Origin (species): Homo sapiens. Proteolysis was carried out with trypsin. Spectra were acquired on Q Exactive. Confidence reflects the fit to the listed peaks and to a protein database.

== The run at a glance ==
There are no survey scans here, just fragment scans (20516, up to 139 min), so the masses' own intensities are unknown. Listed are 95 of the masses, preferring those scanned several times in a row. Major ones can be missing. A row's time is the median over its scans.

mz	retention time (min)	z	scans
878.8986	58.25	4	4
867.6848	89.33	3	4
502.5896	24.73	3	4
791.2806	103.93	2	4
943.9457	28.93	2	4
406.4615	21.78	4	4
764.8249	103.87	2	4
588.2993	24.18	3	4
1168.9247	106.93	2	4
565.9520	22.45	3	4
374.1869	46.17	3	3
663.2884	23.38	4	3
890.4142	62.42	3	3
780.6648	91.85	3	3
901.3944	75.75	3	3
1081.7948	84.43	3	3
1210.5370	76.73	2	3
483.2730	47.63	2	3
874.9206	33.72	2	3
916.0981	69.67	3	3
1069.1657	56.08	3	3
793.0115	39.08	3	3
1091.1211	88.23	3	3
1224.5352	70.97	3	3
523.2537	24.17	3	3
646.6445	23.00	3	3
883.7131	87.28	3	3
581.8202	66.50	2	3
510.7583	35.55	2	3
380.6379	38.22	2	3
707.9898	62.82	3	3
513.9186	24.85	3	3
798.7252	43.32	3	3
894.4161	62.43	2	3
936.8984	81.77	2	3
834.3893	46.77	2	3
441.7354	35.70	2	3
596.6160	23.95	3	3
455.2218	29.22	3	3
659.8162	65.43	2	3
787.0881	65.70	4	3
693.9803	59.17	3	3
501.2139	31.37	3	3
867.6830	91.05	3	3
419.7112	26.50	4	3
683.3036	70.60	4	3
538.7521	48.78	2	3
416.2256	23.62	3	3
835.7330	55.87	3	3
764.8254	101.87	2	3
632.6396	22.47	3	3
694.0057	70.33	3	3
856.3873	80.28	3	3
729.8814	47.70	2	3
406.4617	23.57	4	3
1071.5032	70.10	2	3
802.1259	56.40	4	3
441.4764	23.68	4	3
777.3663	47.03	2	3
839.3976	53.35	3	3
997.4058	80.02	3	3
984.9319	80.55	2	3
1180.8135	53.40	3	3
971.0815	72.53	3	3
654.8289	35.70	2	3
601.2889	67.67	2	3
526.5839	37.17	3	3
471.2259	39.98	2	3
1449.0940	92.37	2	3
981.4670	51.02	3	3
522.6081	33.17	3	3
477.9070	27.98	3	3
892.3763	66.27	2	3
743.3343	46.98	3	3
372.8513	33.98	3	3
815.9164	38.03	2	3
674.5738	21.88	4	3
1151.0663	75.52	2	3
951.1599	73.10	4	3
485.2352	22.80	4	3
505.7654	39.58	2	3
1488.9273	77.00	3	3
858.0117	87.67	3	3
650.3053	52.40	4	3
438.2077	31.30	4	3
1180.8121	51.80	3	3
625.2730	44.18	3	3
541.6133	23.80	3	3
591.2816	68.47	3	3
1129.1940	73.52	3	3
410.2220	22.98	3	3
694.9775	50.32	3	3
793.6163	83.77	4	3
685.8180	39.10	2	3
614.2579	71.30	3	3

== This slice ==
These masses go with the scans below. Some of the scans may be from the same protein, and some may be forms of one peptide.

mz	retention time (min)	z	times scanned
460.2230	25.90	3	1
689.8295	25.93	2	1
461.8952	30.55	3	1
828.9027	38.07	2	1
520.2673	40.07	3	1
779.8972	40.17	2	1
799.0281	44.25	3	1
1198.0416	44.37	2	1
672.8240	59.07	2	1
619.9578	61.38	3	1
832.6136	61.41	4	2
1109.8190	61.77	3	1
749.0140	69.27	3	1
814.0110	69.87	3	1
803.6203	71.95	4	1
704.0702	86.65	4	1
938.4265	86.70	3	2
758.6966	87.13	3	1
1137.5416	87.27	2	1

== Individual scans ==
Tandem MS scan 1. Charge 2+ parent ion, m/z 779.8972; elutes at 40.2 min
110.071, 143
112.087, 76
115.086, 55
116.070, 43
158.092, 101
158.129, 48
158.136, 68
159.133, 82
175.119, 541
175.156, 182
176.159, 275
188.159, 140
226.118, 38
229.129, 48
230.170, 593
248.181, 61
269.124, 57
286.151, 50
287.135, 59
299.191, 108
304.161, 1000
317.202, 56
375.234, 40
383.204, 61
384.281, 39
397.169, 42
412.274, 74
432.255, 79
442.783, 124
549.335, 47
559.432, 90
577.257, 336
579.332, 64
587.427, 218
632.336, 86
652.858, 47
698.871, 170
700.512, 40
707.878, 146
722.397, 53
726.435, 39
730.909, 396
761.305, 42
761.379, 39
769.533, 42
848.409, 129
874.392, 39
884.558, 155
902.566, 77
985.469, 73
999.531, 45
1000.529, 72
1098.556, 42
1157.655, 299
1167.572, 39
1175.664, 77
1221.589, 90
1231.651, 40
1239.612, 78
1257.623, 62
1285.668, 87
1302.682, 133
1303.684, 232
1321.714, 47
Hits:
1. [+229.1629]-K[+229.1629]LS[+79.9663]DASDER (99%)
Source protein: Protein FAM91A1 (FAM91A1, Q658Y4)
What each peak is:
y1 175.12
y2 304.16
y5 577.26
b1 587.43
b2 700.51
y1-NH3 158.09
y2-H2O 286.15
y2-NH3 287.14
y7-H3PO4 761.31
y8-H3PO4 874.39
b3-H3PO4 769.53
b4-H3PO4 884.56
b4-H3PO4++ 442.78
b7-H3PO4 1157.66
b7-H3PO4++ 579.33
a1 559.43
parent-H3PO4++ 730.91
immonium R-NH3 112.09
whole tag 230.17

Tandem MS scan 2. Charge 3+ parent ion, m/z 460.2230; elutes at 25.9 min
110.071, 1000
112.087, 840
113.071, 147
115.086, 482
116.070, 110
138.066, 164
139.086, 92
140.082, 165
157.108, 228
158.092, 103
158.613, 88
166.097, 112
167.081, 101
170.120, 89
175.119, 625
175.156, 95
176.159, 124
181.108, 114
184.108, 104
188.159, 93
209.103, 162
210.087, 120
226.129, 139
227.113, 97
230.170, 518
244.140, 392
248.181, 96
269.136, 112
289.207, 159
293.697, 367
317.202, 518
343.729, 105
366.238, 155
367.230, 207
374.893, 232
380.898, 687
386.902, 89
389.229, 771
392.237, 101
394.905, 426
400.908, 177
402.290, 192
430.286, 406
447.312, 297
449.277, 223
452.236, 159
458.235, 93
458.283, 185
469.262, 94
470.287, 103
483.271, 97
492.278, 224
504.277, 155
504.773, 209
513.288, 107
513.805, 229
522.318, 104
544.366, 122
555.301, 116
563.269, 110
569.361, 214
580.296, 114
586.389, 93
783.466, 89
Hits:
1. [+229.1629]-SLRQS[+79.9663]RS[+79.9663]R (99%)
Source protein: Serine/arginine-rich splicing factor 4 (SRSF4, Q08170)
What each peak is:
y1 175.12
b1 317.20
b2 430.29
b3 586.39
b3++ 293.70
y1-H2O 157.11
y1-NH3 158.09
y2-H3PO4 244.14
b3-NH3 569.36
b5-H3PO4 783.47
b5-H3PO4++ 392.24
b6-H3PO4++ 470.29
a1 289.21
a2 402.29
immonium R-NH3 112.09
whole tag 230.17

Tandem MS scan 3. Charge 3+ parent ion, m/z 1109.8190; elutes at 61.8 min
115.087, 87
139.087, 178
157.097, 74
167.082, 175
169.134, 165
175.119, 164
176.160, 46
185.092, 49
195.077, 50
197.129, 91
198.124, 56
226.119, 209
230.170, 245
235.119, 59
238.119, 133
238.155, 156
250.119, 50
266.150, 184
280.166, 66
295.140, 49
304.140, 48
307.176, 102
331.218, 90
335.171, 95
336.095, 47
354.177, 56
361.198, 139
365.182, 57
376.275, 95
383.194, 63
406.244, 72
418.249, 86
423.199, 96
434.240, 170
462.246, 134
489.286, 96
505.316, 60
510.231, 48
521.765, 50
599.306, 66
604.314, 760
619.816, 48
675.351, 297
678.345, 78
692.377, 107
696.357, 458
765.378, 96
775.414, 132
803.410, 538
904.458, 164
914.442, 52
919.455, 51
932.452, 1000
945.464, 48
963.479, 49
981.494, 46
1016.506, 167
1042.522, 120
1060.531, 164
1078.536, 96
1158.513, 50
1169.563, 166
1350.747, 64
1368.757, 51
Hits:
1. [+229.1629]-TSADAQEPAS[+79.9663]PVVSPQQS[+79.9663]PPTS[+79.9663]PHTWR (60%)
2. [+229.1629]-TSADAQEPAS[+79.9663]PVVS[+79.9663]PQQSPPTS[+79.9663]PHTWR (20%)
3. [+229.1629]-TSADAQEPASPVVS[+79.9663]PQQS[+79.9663]PPTS[+79.9663]PHTWR (15%)
Localization is not certain.
Source protein: RalBP1-associated Eps domain-containing protein 1 (REPS1, Q96D71)
What each peak is under the best match:
y1 175.12
y2 361.20
y3 462.25
y4 599.31
y5 696.36
y9 1158.51
b1 331.22
b2 418.25
b3 489.29
b4 604.31
b5 675.35
b6 803.41
b7 932.45
y5-H2O 678.35
y6-H3PO4 765.38
y6-H3PO4++ 383.19
y8-H3PO4 963.48
y9-H3PO4 1060.53
b7-H2O 914.44
b10-H3PO4 1169.56
a6 775.41
a7 904.46
SP-CO internal 157.10
SP-H2O internal 167.08
PV-CO internal 169.13
SP internal 185.09
PV internal 197.13
PQ-CO internal 198.12
PQ internal 226.12
PH internal 235.12
PAS[+79.9663] internal 336.10
PQQ internal 354.18
whole tag 230.17

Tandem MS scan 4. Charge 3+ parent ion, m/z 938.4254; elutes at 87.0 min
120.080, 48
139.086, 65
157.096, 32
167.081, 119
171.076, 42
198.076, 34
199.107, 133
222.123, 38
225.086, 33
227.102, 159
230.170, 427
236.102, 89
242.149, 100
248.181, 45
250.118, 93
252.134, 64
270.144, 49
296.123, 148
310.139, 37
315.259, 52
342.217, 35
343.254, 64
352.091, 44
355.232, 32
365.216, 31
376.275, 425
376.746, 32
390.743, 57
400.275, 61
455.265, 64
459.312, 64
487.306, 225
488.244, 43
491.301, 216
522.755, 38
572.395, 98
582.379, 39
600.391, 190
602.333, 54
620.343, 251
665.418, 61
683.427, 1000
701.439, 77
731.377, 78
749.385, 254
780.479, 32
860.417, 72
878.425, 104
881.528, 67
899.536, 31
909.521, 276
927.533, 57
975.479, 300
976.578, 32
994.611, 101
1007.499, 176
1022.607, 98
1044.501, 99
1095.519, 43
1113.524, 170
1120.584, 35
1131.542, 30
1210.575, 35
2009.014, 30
Hits:
1. [+229.1629]-LGSLT[+79.9663]PEIVST[+79.9663]PSS[+79.9663]PEEEDK[+229.1629] (60%)
2. [+229.1629]-LGSLT[+79.9663]PEIVS[+79.9663]TPSS[+79.9663]PEEEDK[+229.1629] (35%)
Localization is not certain.
Source protein: UBX domain-containing protein 2B (UBXN2B, Q14CS0)
What each peak is under the best match:
y1 376.28
y2 491.30
y3 620.34
y4 749.39
y5 878.43
y6 975.48
y6++ 488.24
b1 343.25
b2 400.28
b3 487.31
b4 600.39
b7 1007.50
b8 1120.58
y3-H2O 602.33
y4-H2O 731.38
y5-H2O 860.42
y7-H3PO4 1044.50
y7-H3PO4++ 522.76
y8-H3PO4 1131.54
b4-H2O 582.38
b5-H3PO4 683.43
b6-H3PO4 780.48
b7-H3PO4 909.52
b8-H3PO4 1022.61
a1 315.26
a3 459.31
a4 572.40
PE-CO internal 199.11
PE internal 227.10
PSS[+79.9663] internal 352.09
whole tag 230.17

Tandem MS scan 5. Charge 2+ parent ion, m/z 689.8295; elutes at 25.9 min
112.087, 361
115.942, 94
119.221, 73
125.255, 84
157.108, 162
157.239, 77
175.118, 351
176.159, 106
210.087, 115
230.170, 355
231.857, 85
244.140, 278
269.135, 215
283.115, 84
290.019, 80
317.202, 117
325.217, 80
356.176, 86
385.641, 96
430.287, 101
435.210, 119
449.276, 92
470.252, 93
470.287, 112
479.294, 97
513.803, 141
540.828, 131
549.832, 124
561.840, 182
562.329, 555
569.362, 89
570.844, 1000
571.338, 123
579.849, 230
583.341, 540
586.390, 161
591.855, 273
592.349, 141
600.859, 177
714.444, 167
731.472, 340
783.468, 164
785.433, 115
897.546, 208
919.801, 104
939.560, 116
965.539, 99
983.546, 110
The same neutral mass as scan 2, at another charge and at about the same time. Recurring here: that scan's b1, b2, b3 and y1.
Hits:
1. [+229.1629]-SLRQS[+79.9663]RS[+79.9663]R (99%)
Source protein: Serine/arginine-rich splicing factor 4 (SRSF4, Q08170)
What each peak is:
y1 175.12
b1 317.20
b2 430.29
b3 586.39
b4 714.44
y1-H2O 157.11
y2-H3PO4 244.14
b3-NH3 569.36
b5-H3PO4 783.47
b6-H3PO4 939.56
b6-H3PO4++ 470.29
immonium R-NH3 112.09
whole tag 230.17

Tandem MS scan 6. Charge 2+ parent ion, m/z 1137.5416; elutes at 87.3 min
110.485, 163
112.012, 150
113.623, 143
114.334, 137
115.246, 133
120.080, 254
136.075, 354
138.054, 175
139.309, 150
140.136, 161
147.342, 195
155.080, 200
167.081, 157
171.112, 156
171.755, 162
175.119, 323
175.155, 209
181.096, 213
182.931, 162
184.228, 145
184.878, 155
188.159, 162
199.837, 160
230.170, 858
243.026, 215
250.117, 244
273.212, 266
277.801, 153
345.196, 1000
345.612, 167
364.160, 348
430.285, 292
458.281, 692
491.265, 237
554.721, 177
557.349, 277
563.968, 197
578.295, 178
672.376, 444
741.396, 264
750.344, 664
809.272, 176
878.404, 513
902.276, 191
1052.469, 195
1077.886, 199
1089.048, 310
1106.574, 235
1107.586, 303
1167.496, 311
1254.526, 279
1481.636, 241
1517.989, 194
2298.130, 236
Hits:
1. [+229.1629]-DLVDS[+79.9663]VDDAEGLYVAVER (90%)
Source protein: Beclin 1-associated autophagy-related key regulator (ATG14, Q6ZNE5)
What each peak is:
y1 175.12
y10 1106.57
b1 345.20
b2 458.28
b3 557.35
b4 672.38
b5-H3PO4 741.40
a2 430.29
immonium Y 136.08
whole tag 230.17
y10 isotope 1107.59

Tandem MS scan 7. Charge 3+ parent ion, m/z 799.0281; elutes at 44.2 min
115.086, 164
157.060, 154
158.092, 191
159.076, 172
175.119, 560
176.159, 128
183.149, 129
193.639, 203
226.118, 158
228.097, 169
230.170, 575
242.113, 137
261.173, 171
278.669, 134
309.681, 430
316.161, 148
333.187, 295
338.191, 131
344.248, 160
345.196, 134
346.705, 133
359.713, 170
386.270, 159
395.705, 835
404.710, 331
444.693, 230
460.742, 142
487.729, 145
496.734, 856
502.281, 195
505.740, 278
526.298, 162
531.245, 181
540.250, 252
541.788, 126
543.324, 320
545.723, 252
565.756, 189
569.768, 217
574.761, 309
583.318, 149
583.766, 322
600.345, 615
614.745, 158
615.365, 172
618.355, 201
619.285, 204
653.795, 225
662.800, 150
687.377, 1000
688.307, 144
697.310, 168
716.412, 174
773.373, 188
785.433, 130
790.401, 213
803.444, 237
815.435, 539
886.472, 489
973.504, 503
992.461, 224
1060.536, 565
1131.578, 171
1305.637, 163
Hits:
1. [+229.1629]-RYS[+79.9663]GDSDSSASSAQSGPLGTR (99%)
Source protein: GAS2-like protein 1 (GAS2L1, Q99501)
What each peak is:
y1 175.12
y3 333.19
y5 543.32
y6 600.35
y7 687.38
y8 815.44
y9 886.47
y10 973.50
y11 1060.54
y12 1131.58
y14 1305.64
b1 386.27
b1++ 193.64
b5++ 444.69
b7++ 545.72
y1-NH3 158.09
y3-NH3 316.16
y5-NH3 526.30
y6-NH3 583.32
b3-H3PO4 618.36
b3-H3PO4++ 309.68
b4-H3PO4++ 338.19
b5-H3PO4 790.40
b5-H3PO4++ 395.71
b7-H3PO4 992.46
b7-H3PO4++ 496.73
b8-H3PO4++ 540.25
b9-H3PO4++ 583.77
b10-H3PO4++ 619.29
b11-H3PO4++ 662.80
SA internal 159.08
SGP internal 242.11
whole tag 230.17

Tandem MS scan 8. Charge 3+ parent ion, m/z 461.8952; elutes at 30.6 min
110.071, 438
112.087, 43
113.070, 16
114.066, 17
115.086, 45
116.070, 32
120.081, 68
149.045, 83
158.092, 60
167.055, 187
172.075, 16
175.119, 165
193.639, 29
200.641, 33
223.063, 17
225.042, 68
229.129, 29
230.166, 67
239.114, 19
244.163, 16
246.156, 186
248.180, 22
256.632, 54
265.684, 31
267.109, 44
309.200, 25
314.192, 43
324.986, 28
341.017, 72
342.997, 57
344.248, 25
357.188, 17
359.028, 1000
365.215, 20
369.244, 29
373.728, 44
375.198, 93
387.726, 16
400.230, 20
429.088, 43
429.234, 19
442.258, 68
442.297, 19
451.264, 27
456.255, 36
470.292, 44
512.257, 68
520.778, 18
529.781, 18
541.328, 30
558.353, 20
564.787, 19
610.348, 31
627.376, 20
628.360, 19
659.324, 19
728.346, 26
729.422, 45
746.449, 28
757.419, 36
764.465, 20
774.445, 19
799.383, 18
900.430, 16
Hits:
1. [+229.1629]-RTAS[+79.9663]FHEAR (99%)
Source protein: Thrombospondin type-1 domain-containing protein 1 (THSD1, Q9NS62)
What each peak is:
y1 175.12
y2 246.16
y3 375.20
y4 512.26
y4++ 256.63
y5 659.32
b1++ 193.64
b2++ 244.16
b3 558.35
y1-NH3 158.09
y2-NH3 229.13
y3-H2O 357.19
y6-H3PO4 728.35
y7-H3PO4 799.38
y8-H3PO4 900.43
b2-NH3 470.29
b3-NH3 541.33
b4-H3PO4 627.38
b4-H3PO4++ 314.19
b5-H3PO4 774.45
b5-H3PO4++ 387.73
b6-H3PO4++ 456.26
b7-H3PO4++ 520.78
parent-H3PO4+++ 429.23
immonium H 110.07
immonium R-NH3 112.09
immonium F 120.08

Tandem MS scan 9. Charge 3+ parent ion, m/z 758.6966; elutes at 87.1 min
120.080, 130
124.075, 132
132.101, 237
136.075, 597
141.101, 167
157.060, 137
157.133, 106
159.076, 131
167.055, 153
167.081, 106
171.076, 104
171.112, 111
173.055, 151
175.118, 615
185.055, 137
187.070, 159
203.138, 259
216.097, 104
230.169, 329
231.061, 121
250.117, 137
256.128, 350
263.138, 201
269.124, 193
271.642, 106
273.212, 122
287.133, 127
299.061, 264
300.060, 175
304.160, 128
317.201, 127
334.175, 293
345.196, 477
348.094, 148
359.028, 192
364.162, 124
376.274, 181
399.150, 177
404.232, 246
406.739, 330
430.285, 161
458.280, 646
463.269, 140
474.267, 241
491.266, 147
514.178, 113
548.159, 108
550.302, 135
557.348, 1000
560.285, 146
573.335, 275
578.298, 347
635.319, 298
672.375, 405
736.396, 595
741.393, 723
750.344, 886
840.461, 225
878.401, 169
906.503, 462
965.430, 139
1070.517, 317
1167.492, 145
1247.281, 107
The same neutral mass as scan 6, in a different charge state and at about the same time. Recurring here: scan 6's b1, b2, b3, b4 and y1.
Hits:
1. [+229.1629]-DLVDS[+79.9663]VDDAEGLYVAVER (99%)
Source protein: Beclin 1-associated autophagy-related key regulator (ATG14, Q6ZNE5)
What each peak is:
y1 175.12
y2 304.16
y4 474.27
y5 573.34
y6 736.40
y8 906.50
b1 345.20
b2 458.28
b3 557.35
b4 672.38
y2-NH3 287.13
b5-H3PO4 741.39
b6-H3PO4 840.46
b8-H3PO4 1070.52
a1 317.20
a2 430.29
DA-CO internal 159.08
GL internal 171.11
DA internal 187.07
DD internal 231.06
YV internal 263.14
GLY internal 334.18
immonium Y 136.08
whole tag 230.17

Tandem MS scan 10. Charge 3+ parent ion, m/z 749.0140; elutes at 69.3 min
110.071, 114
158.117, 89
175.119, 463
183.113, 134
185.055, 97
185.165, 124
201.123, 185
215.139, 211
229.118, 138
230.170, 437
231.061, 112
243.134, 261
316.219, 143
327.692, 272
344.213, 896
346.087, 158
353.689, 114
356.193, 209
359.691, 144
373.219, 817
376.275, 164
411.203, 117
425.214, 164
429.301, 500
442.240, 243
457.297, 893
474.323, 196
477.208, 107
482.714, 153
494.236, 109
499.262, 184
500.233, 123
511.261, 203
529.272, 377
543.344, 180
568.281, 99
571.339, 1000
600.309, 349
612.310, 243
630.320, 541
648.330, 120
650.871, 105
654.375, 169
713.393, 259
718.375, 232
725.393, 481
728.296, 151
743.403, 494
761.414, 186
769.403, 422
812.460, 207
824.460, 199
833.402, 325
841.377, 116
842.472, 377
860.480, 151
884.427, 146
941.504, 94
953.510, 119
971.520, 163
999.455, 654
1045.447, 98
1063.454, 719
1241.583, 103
Hits:
1. [+229.1629]-NINM[+15.9949]DN[+0.9840]DLEVLTS[+79.9663]SPTR (55%)
2. [+229.1629]-NINM[+15.9949]DNDLEVLTSS[+79.9663]PTR as its M+1 isotope (35%)
Source protein: Ubiquitin carboxyl-terminal hydrolase 16 (USP16, Q9Y5T5)
What each peak is under the best match:
y1 175.12
y3 373.22
y6 728.30
y7 841.38
b1 344.21
b2 457.30
b3 571.34
b4 718.38
b5 833.40
b7 1063.45
y3-NH3 356.19
y4-H2O 442.24
y5-H3PO4 529.27
y6-H3PO4 630.32
y7-H3PO4 743.40
y8-H3PO4 842.47
y9-H3PO4 971.52
b4-CH4SO 654.38
b5-CH4SO 769.40
b6-CH4SO 884.43
b7-CH4SO 999.46
b7-H2O 1045.45
b9-CH4SO 1241.58
a1 316.22
a2 429.30
a3 543.34
DL-CO internal 201.12
LT internal 215.14
DL internal 229.12
DN[+0.9840] internal 231.06
LE internal 243.13
DN[+0.9840]D internal 346.09
whole tag 230.17

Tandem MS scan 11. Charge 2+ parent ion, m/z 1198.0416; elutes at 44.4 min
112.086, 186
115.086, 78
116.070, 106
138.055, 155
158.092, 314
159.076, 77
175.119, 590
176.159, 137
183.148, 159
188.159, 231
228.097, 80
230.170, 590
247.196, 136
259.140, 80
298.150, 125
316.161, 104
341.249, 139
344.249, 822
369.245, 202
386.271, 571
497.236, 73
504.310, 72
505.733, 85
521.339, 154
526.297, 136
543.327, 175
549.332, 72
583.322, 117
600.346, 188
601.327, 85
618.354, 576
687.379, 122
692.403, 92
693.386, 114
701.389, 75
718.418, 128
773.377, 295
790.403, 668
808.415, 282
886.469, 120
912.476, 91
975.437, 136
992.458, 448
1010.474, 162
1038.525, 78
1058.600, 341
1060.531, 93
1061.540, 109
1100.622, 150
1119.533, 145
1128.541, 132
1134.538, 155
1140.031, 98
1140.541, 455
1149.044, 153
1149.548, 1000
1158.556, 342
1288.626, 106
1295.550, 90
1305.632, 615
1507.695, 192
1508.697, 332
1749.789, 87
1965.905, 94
The same neutral mass as scan 7, in a different charge state and at about the same time. Recurring here: that scan's b1, y1, y5, y6, y7, y9, y11 and y14.
Hits:
1. [+229.1629]-RYS[+79.9663]GDSDSSASSAQSGPLGTR (95%)
Source protein: GAS2-like protein 1 (GAS2L1, Q99501)
What each peak is:
y1 175.12
y5 543.33
y6 600.35
y7 687.38
y9 886.47
y11 1060.53
y14 1305.63
y16 1507.70
b1 386.27
b2 549.33
y1-NH3 158.09
y2-NH3 259.14
y3-NH3 316.16
y5-NH3 526.30
y6-NH3 583.32
y14-NH3 1288.63
b3-H3PO4 618.35
b5-H3PO4 790.40
b7-H3PO4 992.46
a2 521.34
parent-H3PO4++ 1149.04
immonium R-NH3 112.09
whole tag 230.17
y11 isotope 1061.54
y16 isotope 1508.70

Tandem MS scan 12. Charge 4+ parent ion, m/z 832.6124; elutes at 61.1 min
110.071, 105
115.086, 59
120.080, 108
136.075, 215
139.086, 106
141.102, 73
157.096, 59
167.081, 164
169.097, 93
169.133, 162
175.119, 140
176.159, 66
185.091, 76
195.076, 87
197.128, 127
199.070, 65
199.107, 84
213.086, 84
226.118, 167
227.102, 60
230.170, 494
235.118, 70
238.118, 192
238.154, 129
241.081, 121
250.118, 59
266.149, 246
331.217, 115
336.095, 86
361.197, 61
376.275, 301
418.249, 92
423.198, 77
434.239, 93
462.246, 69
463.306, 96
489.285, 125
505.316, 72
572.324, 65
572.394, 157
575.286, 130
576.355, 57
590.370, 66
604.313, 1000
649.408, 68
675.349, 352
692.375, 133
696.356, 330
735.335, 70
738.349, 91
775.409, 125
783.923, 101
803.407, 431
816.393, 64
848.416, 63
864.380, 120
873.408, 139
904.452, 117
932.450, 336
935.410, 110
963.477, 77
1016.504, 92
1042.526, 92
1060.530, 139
Hits:
1. [+229.1629]-TSADAQEPAS[+79.9663]PVVSPQQS[+79.9663]PPTS[+79.9663]PHTWR (35%)
2. [+229.1629]-TSADAQEPASPVVS[+79.9663]PQQS[+79.9663]PPTS[+79.9663]PHTWR (30%)
3. [+229.1629]-TSADAQEPAS[+79.9663]PVVS[+79.9663]PQQSPPTS[+79.9663]PHTWR (20%)
4. other (15%)
Localization is not certain.
Source protein: RalBP1-associated Eps domain-containing protein 1 (REPS1, Q96D71)
What each peak is under the best match:
y1 175.12
y2 361.20
y3 462.25
y5 696.36
b1 331.22
b2 418.25
b3 489.29
b4 604.31
b5 675.35
b6 803.41
b7 932.45
y8-H3PO4 963.48
y9-H3PO4 1060.53
a6 775.41
a7 904.45
PAS[+79.9663] internal 336.10
immonium H 110.07
whole tag 230.17

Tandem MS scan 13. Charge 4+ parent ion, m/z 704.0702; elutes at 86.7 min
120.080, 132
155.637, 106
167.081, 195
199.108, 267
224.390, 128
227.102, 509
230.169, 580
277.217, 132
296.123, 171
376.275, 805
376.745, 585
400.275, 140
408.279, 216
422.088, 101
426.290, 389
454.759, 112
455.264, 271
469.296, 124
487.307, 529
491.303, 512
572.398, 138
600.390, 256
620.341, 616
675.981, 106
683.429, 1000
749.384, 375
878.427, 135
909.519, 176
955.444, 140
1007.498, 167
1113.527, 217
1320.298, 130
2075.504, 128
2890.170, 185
Hits:
1. [+229.1629]-LGSLT[+79.9663]PEIVST[+79.9663]PSS[+79.9663]PEEEDK[+229.1629] (35%)
2. [+229.1629]-LGSLT[+79.9663]PEIVS[+79.9663]T[+79.9663]PSSPEEEDK[+229.1629] (15%)
3. [+229.1629]-LGSLT[+79.9663]PEIVS[+79.9663]TPSS[+79.9663]PEEEDK[+229.1629] (15%)
4. [+229.1629]-LGSLT[+79.9663]PEIVSTPS[+79.9663]S[+79.9663]PEEEDK[+229.1629] (15%)
5. other (20%)
Localization is not certain.
Source protein: UBX domain-containing protein 2B (UBXN2B, Q14CS0), if the peptide is right
What each peak is under the best match:
y1 376.28
y2 491.30
y3 620.34
y4 749.38
y5 878.43
b2 400.28
b3 487.31
b4 600.39
b7 1007.50
b3-H2O 469.30
b5-H3PO4 683.43
b7-H3PO4 909.52
a4 572.40
PE-CO internal 199.11
PE internal 227.10
whole tag 230.17

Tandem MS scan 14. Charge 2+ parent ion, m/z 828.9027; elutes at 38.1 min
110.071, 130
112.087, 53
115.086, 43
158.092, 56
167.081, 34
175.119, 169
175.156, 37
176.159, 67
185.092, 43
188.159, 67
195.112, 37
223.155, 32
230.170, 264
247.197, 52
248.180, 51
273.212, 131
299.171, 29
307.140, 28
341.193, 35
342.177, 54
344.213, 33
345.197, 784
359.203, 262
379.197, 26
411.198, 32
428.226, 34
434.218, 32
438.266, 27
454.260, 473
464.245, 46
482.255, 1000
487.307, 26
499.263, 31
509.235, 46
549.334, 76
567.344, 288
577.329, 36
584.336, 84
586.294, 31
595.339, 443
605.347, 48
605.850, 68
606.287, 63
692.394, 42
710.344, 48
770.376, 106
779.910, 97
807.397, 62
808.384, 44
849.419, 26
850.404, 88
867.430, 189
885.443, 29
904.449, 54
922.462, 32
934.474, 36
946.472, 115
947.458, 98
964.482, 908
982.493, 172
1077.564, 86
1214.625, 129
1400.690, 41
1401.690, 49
Hits:
1. [+229.1629]-DHLPPPSSAS[+79.9663]PSR (90%)
2. [+229.1629]-DHLPPPSS[+79.9663]ASPSR (5%)
Localization is not certain.
Source protein: UV-stimulated scaffold protein A (UVSSA, Q2YD98)
What each peak is under the best match:
y1 175.12
y3 359.20
b1 345.20
b2 482.26
b3 595.34
b4 692.39
y1-NH3 158.09
y3-H2O 341.19
y3-NH3 342.18
y4-H3PO4 428.23
y5-H3PO4 499.26
y6-H3PO4 586.29
y8-H3PO4 770.38
y9-H3PO4 867.43
y9-H3PO4++ 434.22
y10-H3PO4 964.48
y11-H3PO4 1077.56
y12-H3PO4 1214.63
b2-H2O 464.25
b3-H2O 577.33
a2 454.26
a3 567.34
parent-H3PO4++ 779.91
PS-H2O internal 167.08
PS internal 185.09
PP internal 195.11
PPPS internal 379.20
immonium H 110.07
immonium R-NH3 112.09
whole tag 230.17

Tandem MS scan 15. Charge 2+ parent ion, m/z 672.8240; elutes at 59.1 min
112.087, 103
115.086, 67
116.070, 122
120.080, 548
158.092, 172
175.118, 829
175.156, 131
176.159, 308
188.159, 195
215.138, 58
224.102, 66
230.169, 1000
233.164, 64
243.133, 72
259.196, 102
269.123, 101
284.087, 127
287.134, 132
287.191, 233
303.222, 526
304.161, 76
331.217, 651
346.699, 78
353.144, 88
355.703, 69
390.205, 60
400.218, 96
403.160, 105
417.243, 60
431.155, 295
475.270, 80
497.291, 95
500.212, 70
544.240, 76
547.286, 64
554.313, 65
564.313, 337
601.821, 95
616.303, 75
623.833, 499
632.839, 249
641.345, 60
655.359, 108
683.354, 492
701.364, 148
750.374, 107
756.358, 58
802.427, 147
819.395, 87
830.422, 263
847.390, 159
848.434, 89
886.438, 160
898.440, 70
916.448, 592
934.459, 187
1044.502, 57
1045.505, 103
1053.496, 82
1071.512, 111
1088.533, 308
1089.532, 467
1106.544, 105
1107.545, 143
Hits:
1. [+229.1629]-TPS[+79.9663]GEFLER (98%)
Source protein: FAS-associated factor 1 (FAF1, Q9UNN5)
What each peak is:
y1 175.12
y2 304.16
y3 417.24
y4 564.31
y6 750.37
b1 331.22
y1-NH3 158.09
y2-NH3 287.13
y3-NH3 400.22
y4-NH3 547.29
y7-H3PO4 819.40
y8-H3PO4 916.45
b3-H3PO4 497.29
b4-H3PO4 554.31
b5-H3PO4 683.35
b6-H3PO4 830.42
a1 303.22
parent-H3PO4++ 623.83
LE-CO internal 215.14
LE internal 243.13
immonium R-NH3 112.09
immonium F 120.08
whole tag 230.17

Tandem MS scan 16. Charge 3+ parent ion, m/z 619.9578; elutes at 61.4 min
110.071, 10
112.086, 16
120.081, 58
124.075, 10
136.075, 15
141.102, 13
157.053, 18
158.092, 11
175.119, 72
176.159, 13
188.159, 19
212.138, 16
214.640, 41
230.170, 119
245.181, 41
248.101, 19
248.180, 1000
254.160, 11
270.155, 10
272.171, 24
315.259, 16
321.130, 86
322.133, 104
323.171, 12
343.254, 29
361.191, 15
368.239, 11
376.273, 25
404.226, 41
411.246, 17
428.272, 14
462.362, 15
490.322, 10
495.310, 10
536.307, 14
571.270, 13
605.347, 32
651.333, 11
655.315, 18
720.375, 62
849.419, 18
Hits:
1. [+229.1629]-LFDDEAS[+79.9663]VDEPRR (99%)
Source protein: InaD-like protein (PATJ, Q8NI35)
What each peak is:
y1 175.12
y3 428.27
y3++ 214.64
b1 343.25
b2 490.32
b3 605.35
b4 720.38
b5 849.42
y1-NH3 158.09
y3-NH3 411.25
y4-H2O++ 270.16
y5-NH3 655.32
a1 315.26
immonium R-NH3 112.09
immonium F 120.08
whole tag 230.17

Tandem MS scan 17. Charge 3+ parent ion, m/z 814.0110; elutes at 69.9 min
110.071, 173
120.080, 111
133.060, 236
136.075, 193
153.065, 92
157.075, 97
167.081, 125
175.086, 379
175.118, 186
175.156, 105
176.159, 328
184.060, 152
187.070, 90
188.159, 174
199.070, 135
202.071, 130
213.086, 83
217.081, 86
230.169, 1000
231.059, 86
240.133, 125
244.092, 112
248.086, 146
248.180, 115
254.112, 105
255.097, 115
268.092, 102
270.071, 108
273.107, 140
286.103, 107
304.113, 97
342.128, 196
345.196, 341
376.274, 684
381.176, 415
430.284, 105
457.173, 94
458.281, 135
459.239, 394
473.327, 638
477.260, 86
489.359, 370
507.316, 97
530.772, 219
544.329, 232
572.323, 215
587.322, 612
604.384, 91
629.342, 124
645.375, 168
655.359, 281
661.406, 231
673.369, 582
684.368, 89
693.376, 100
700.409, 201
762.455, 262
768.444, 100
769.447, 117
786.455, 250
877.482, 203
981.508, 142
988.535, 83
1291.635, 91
Hits: no confident match

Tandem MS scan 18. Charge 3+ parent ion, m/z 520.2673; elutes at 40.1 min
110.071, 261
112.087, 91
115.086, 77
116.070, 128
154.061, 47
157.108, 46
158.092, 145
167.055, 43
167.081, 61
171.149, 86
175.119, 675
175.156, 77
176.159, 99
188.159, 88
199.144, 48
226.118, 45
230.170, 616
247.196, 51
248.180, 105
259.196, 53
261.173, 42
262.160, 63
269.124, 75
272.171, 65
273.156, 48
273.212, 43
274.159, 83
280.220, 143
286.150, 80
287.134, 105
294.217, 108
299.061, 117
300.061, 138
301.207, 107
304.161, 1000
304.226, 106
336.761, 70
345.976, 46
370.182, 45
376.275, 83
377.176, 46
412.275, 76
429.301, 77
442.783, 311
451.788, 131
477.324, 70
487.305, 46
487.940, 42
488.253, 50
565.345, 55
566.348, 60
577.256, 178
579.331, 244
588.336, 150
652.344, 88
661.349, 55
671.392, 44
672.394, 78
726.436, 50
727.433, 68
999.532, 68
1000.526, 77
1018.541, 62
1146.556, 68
Same neutral mass as scan 1, at another charge and at about the same time. Shared peaks include scan 1's y1, y2 and y5.
Hits:
1. [+229.1629]-K[+229.1629]LS[+79.9663]DASDER (98%)
Source protein: Protein FAM91A1 (FAM91A1, Q658Y4)
What each peak is:
y1 175.12
y2 304.16
y5 577.26
b1++ 294.22
y1-H2O 157.11
y1-NH3 158.09
y2-H2O 286.15
y2-NH3 287.13
b4-H3PO4++ 442.78
b7-H3PO4++ 579.33
immonium R-NH3 112.09
whole tag 230.17

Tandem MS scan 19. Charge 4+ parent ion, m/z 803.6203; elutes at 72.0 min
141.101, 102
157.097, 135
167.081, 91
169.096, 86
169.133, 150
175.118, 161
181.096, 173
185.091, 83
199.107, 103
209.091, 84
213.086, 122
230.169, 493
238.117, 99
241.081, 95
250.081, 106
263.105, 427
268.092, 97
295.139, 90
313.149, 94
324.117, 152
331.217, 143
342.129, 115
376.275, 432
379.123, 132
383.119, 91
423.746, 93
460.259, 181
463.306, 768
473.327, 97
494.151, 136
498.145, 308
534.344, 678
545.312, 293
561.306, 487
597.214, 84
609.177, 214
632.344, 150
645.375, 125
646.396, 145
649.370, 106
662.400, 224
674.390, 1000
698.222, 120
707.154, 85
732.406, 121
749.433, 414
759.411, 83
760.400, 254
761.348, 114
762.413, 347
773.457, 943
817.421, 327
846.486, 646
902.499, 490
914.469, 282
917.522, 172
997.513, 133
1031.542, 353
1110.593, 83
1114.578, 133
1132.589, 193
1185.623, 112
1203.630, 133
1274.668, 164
Hits: no reliable match

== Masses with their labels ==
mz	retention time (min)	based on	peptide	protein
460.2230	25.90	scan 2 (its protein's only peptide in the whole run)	[+229.1629]-SLRQS[+79.9663]RS[+79.9663]R	SRSF4 (rests on one peptide)
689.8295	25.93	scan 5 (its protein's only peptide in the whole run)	[+229.1629]-SLRQS[+79.9663]RS[+79.9663]R	SRSF4 (rests on one peptide)
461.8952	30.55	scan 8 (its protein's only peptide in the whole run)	[+229.1629]-RTAS[+79.9663]FHEAR	THSD1 (rests on one peptide)
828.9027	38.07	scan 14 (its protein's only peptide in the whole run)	[+229.1629]-DHLPPPSSAS[+79.9663]PSR (site uncertain)	UVSSA (rests on one peptide)
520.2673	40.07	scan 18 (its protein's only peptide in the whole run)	[+229.1629]-K[+229.1629]LS[+79.9663]DASDER	FAM91A1 (rests on one peptide)
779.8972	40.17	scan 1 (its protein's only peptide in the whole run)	[+229.1629]-K[+229.1629]LS[+79.9663]DASDER	FAM91A1 (rests on one peptide)
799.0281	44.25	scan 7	[+229.1629]-RYS[+79.9663]GDSDSSASSAQSGPLGTR	GAS2L1
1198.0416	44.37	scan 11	[+229.1629]-RYS[+79.9663]GDSDSSASSAQSGPLGTR	GAS2L1
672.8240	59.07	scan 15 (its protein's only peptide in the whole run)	[+229.1629]-TPS[+79.9663]GEFLER	FAF1 (rests on one peptide)
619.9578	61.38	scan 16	[+229.1629]-LFDDEAS[+79.9663]VDEPRR	PATJ
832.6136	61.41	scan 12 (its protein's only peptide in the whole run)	[+229.1629]-TSADAQEPAS[+79.9663]PVVSPQQS[+79.9663]PPTS[+79.9663]PHTWR (site uncertain)	REPS1 (rests on one peptide)
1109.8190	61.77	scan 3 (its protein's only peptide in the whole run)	[+229.1629]-TSADAQEPAS[+79.9663]PVVSPQQS[+79.9663]PPTS[+79.9663]PHTWR (site uncertain)	REPS1 (rests on one peptide)
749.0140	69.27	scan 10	[+229.1629]-NINM[+15.9949]DN[+0.9840]DLEVLTS[+79.9663]SPTR (modification uncertain)	USP16
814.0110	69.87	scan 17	not assigned	-
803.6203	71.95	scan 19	not assigned	-
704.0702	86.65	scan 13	[+229.1629]-LGSLT[+79.9663]PEIVST[+79.9663]PSS[+79.9663]PEEEDK[+229.1629] (only a guess)	UBXN2B, if the peptide is right
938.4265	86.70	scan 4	[+229.1629]-LGSLT[+79.9663]PEIVST[+79.9663]PSS[+79.9663]PEEEDK[+229.1629] (site uncertain)	UBXN2B
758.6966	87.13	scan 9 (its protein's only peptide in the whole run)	[+229.1629]-DLVDS[+79.9663]VDDAEGLYVAVER	ATG14 (rests on one peptide)
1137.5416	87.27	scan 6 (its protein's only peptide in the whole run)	[+229.1629]-DLVDS[+79.9663]VDDAEGLYVAVER	ATG14 (rests on one peptide)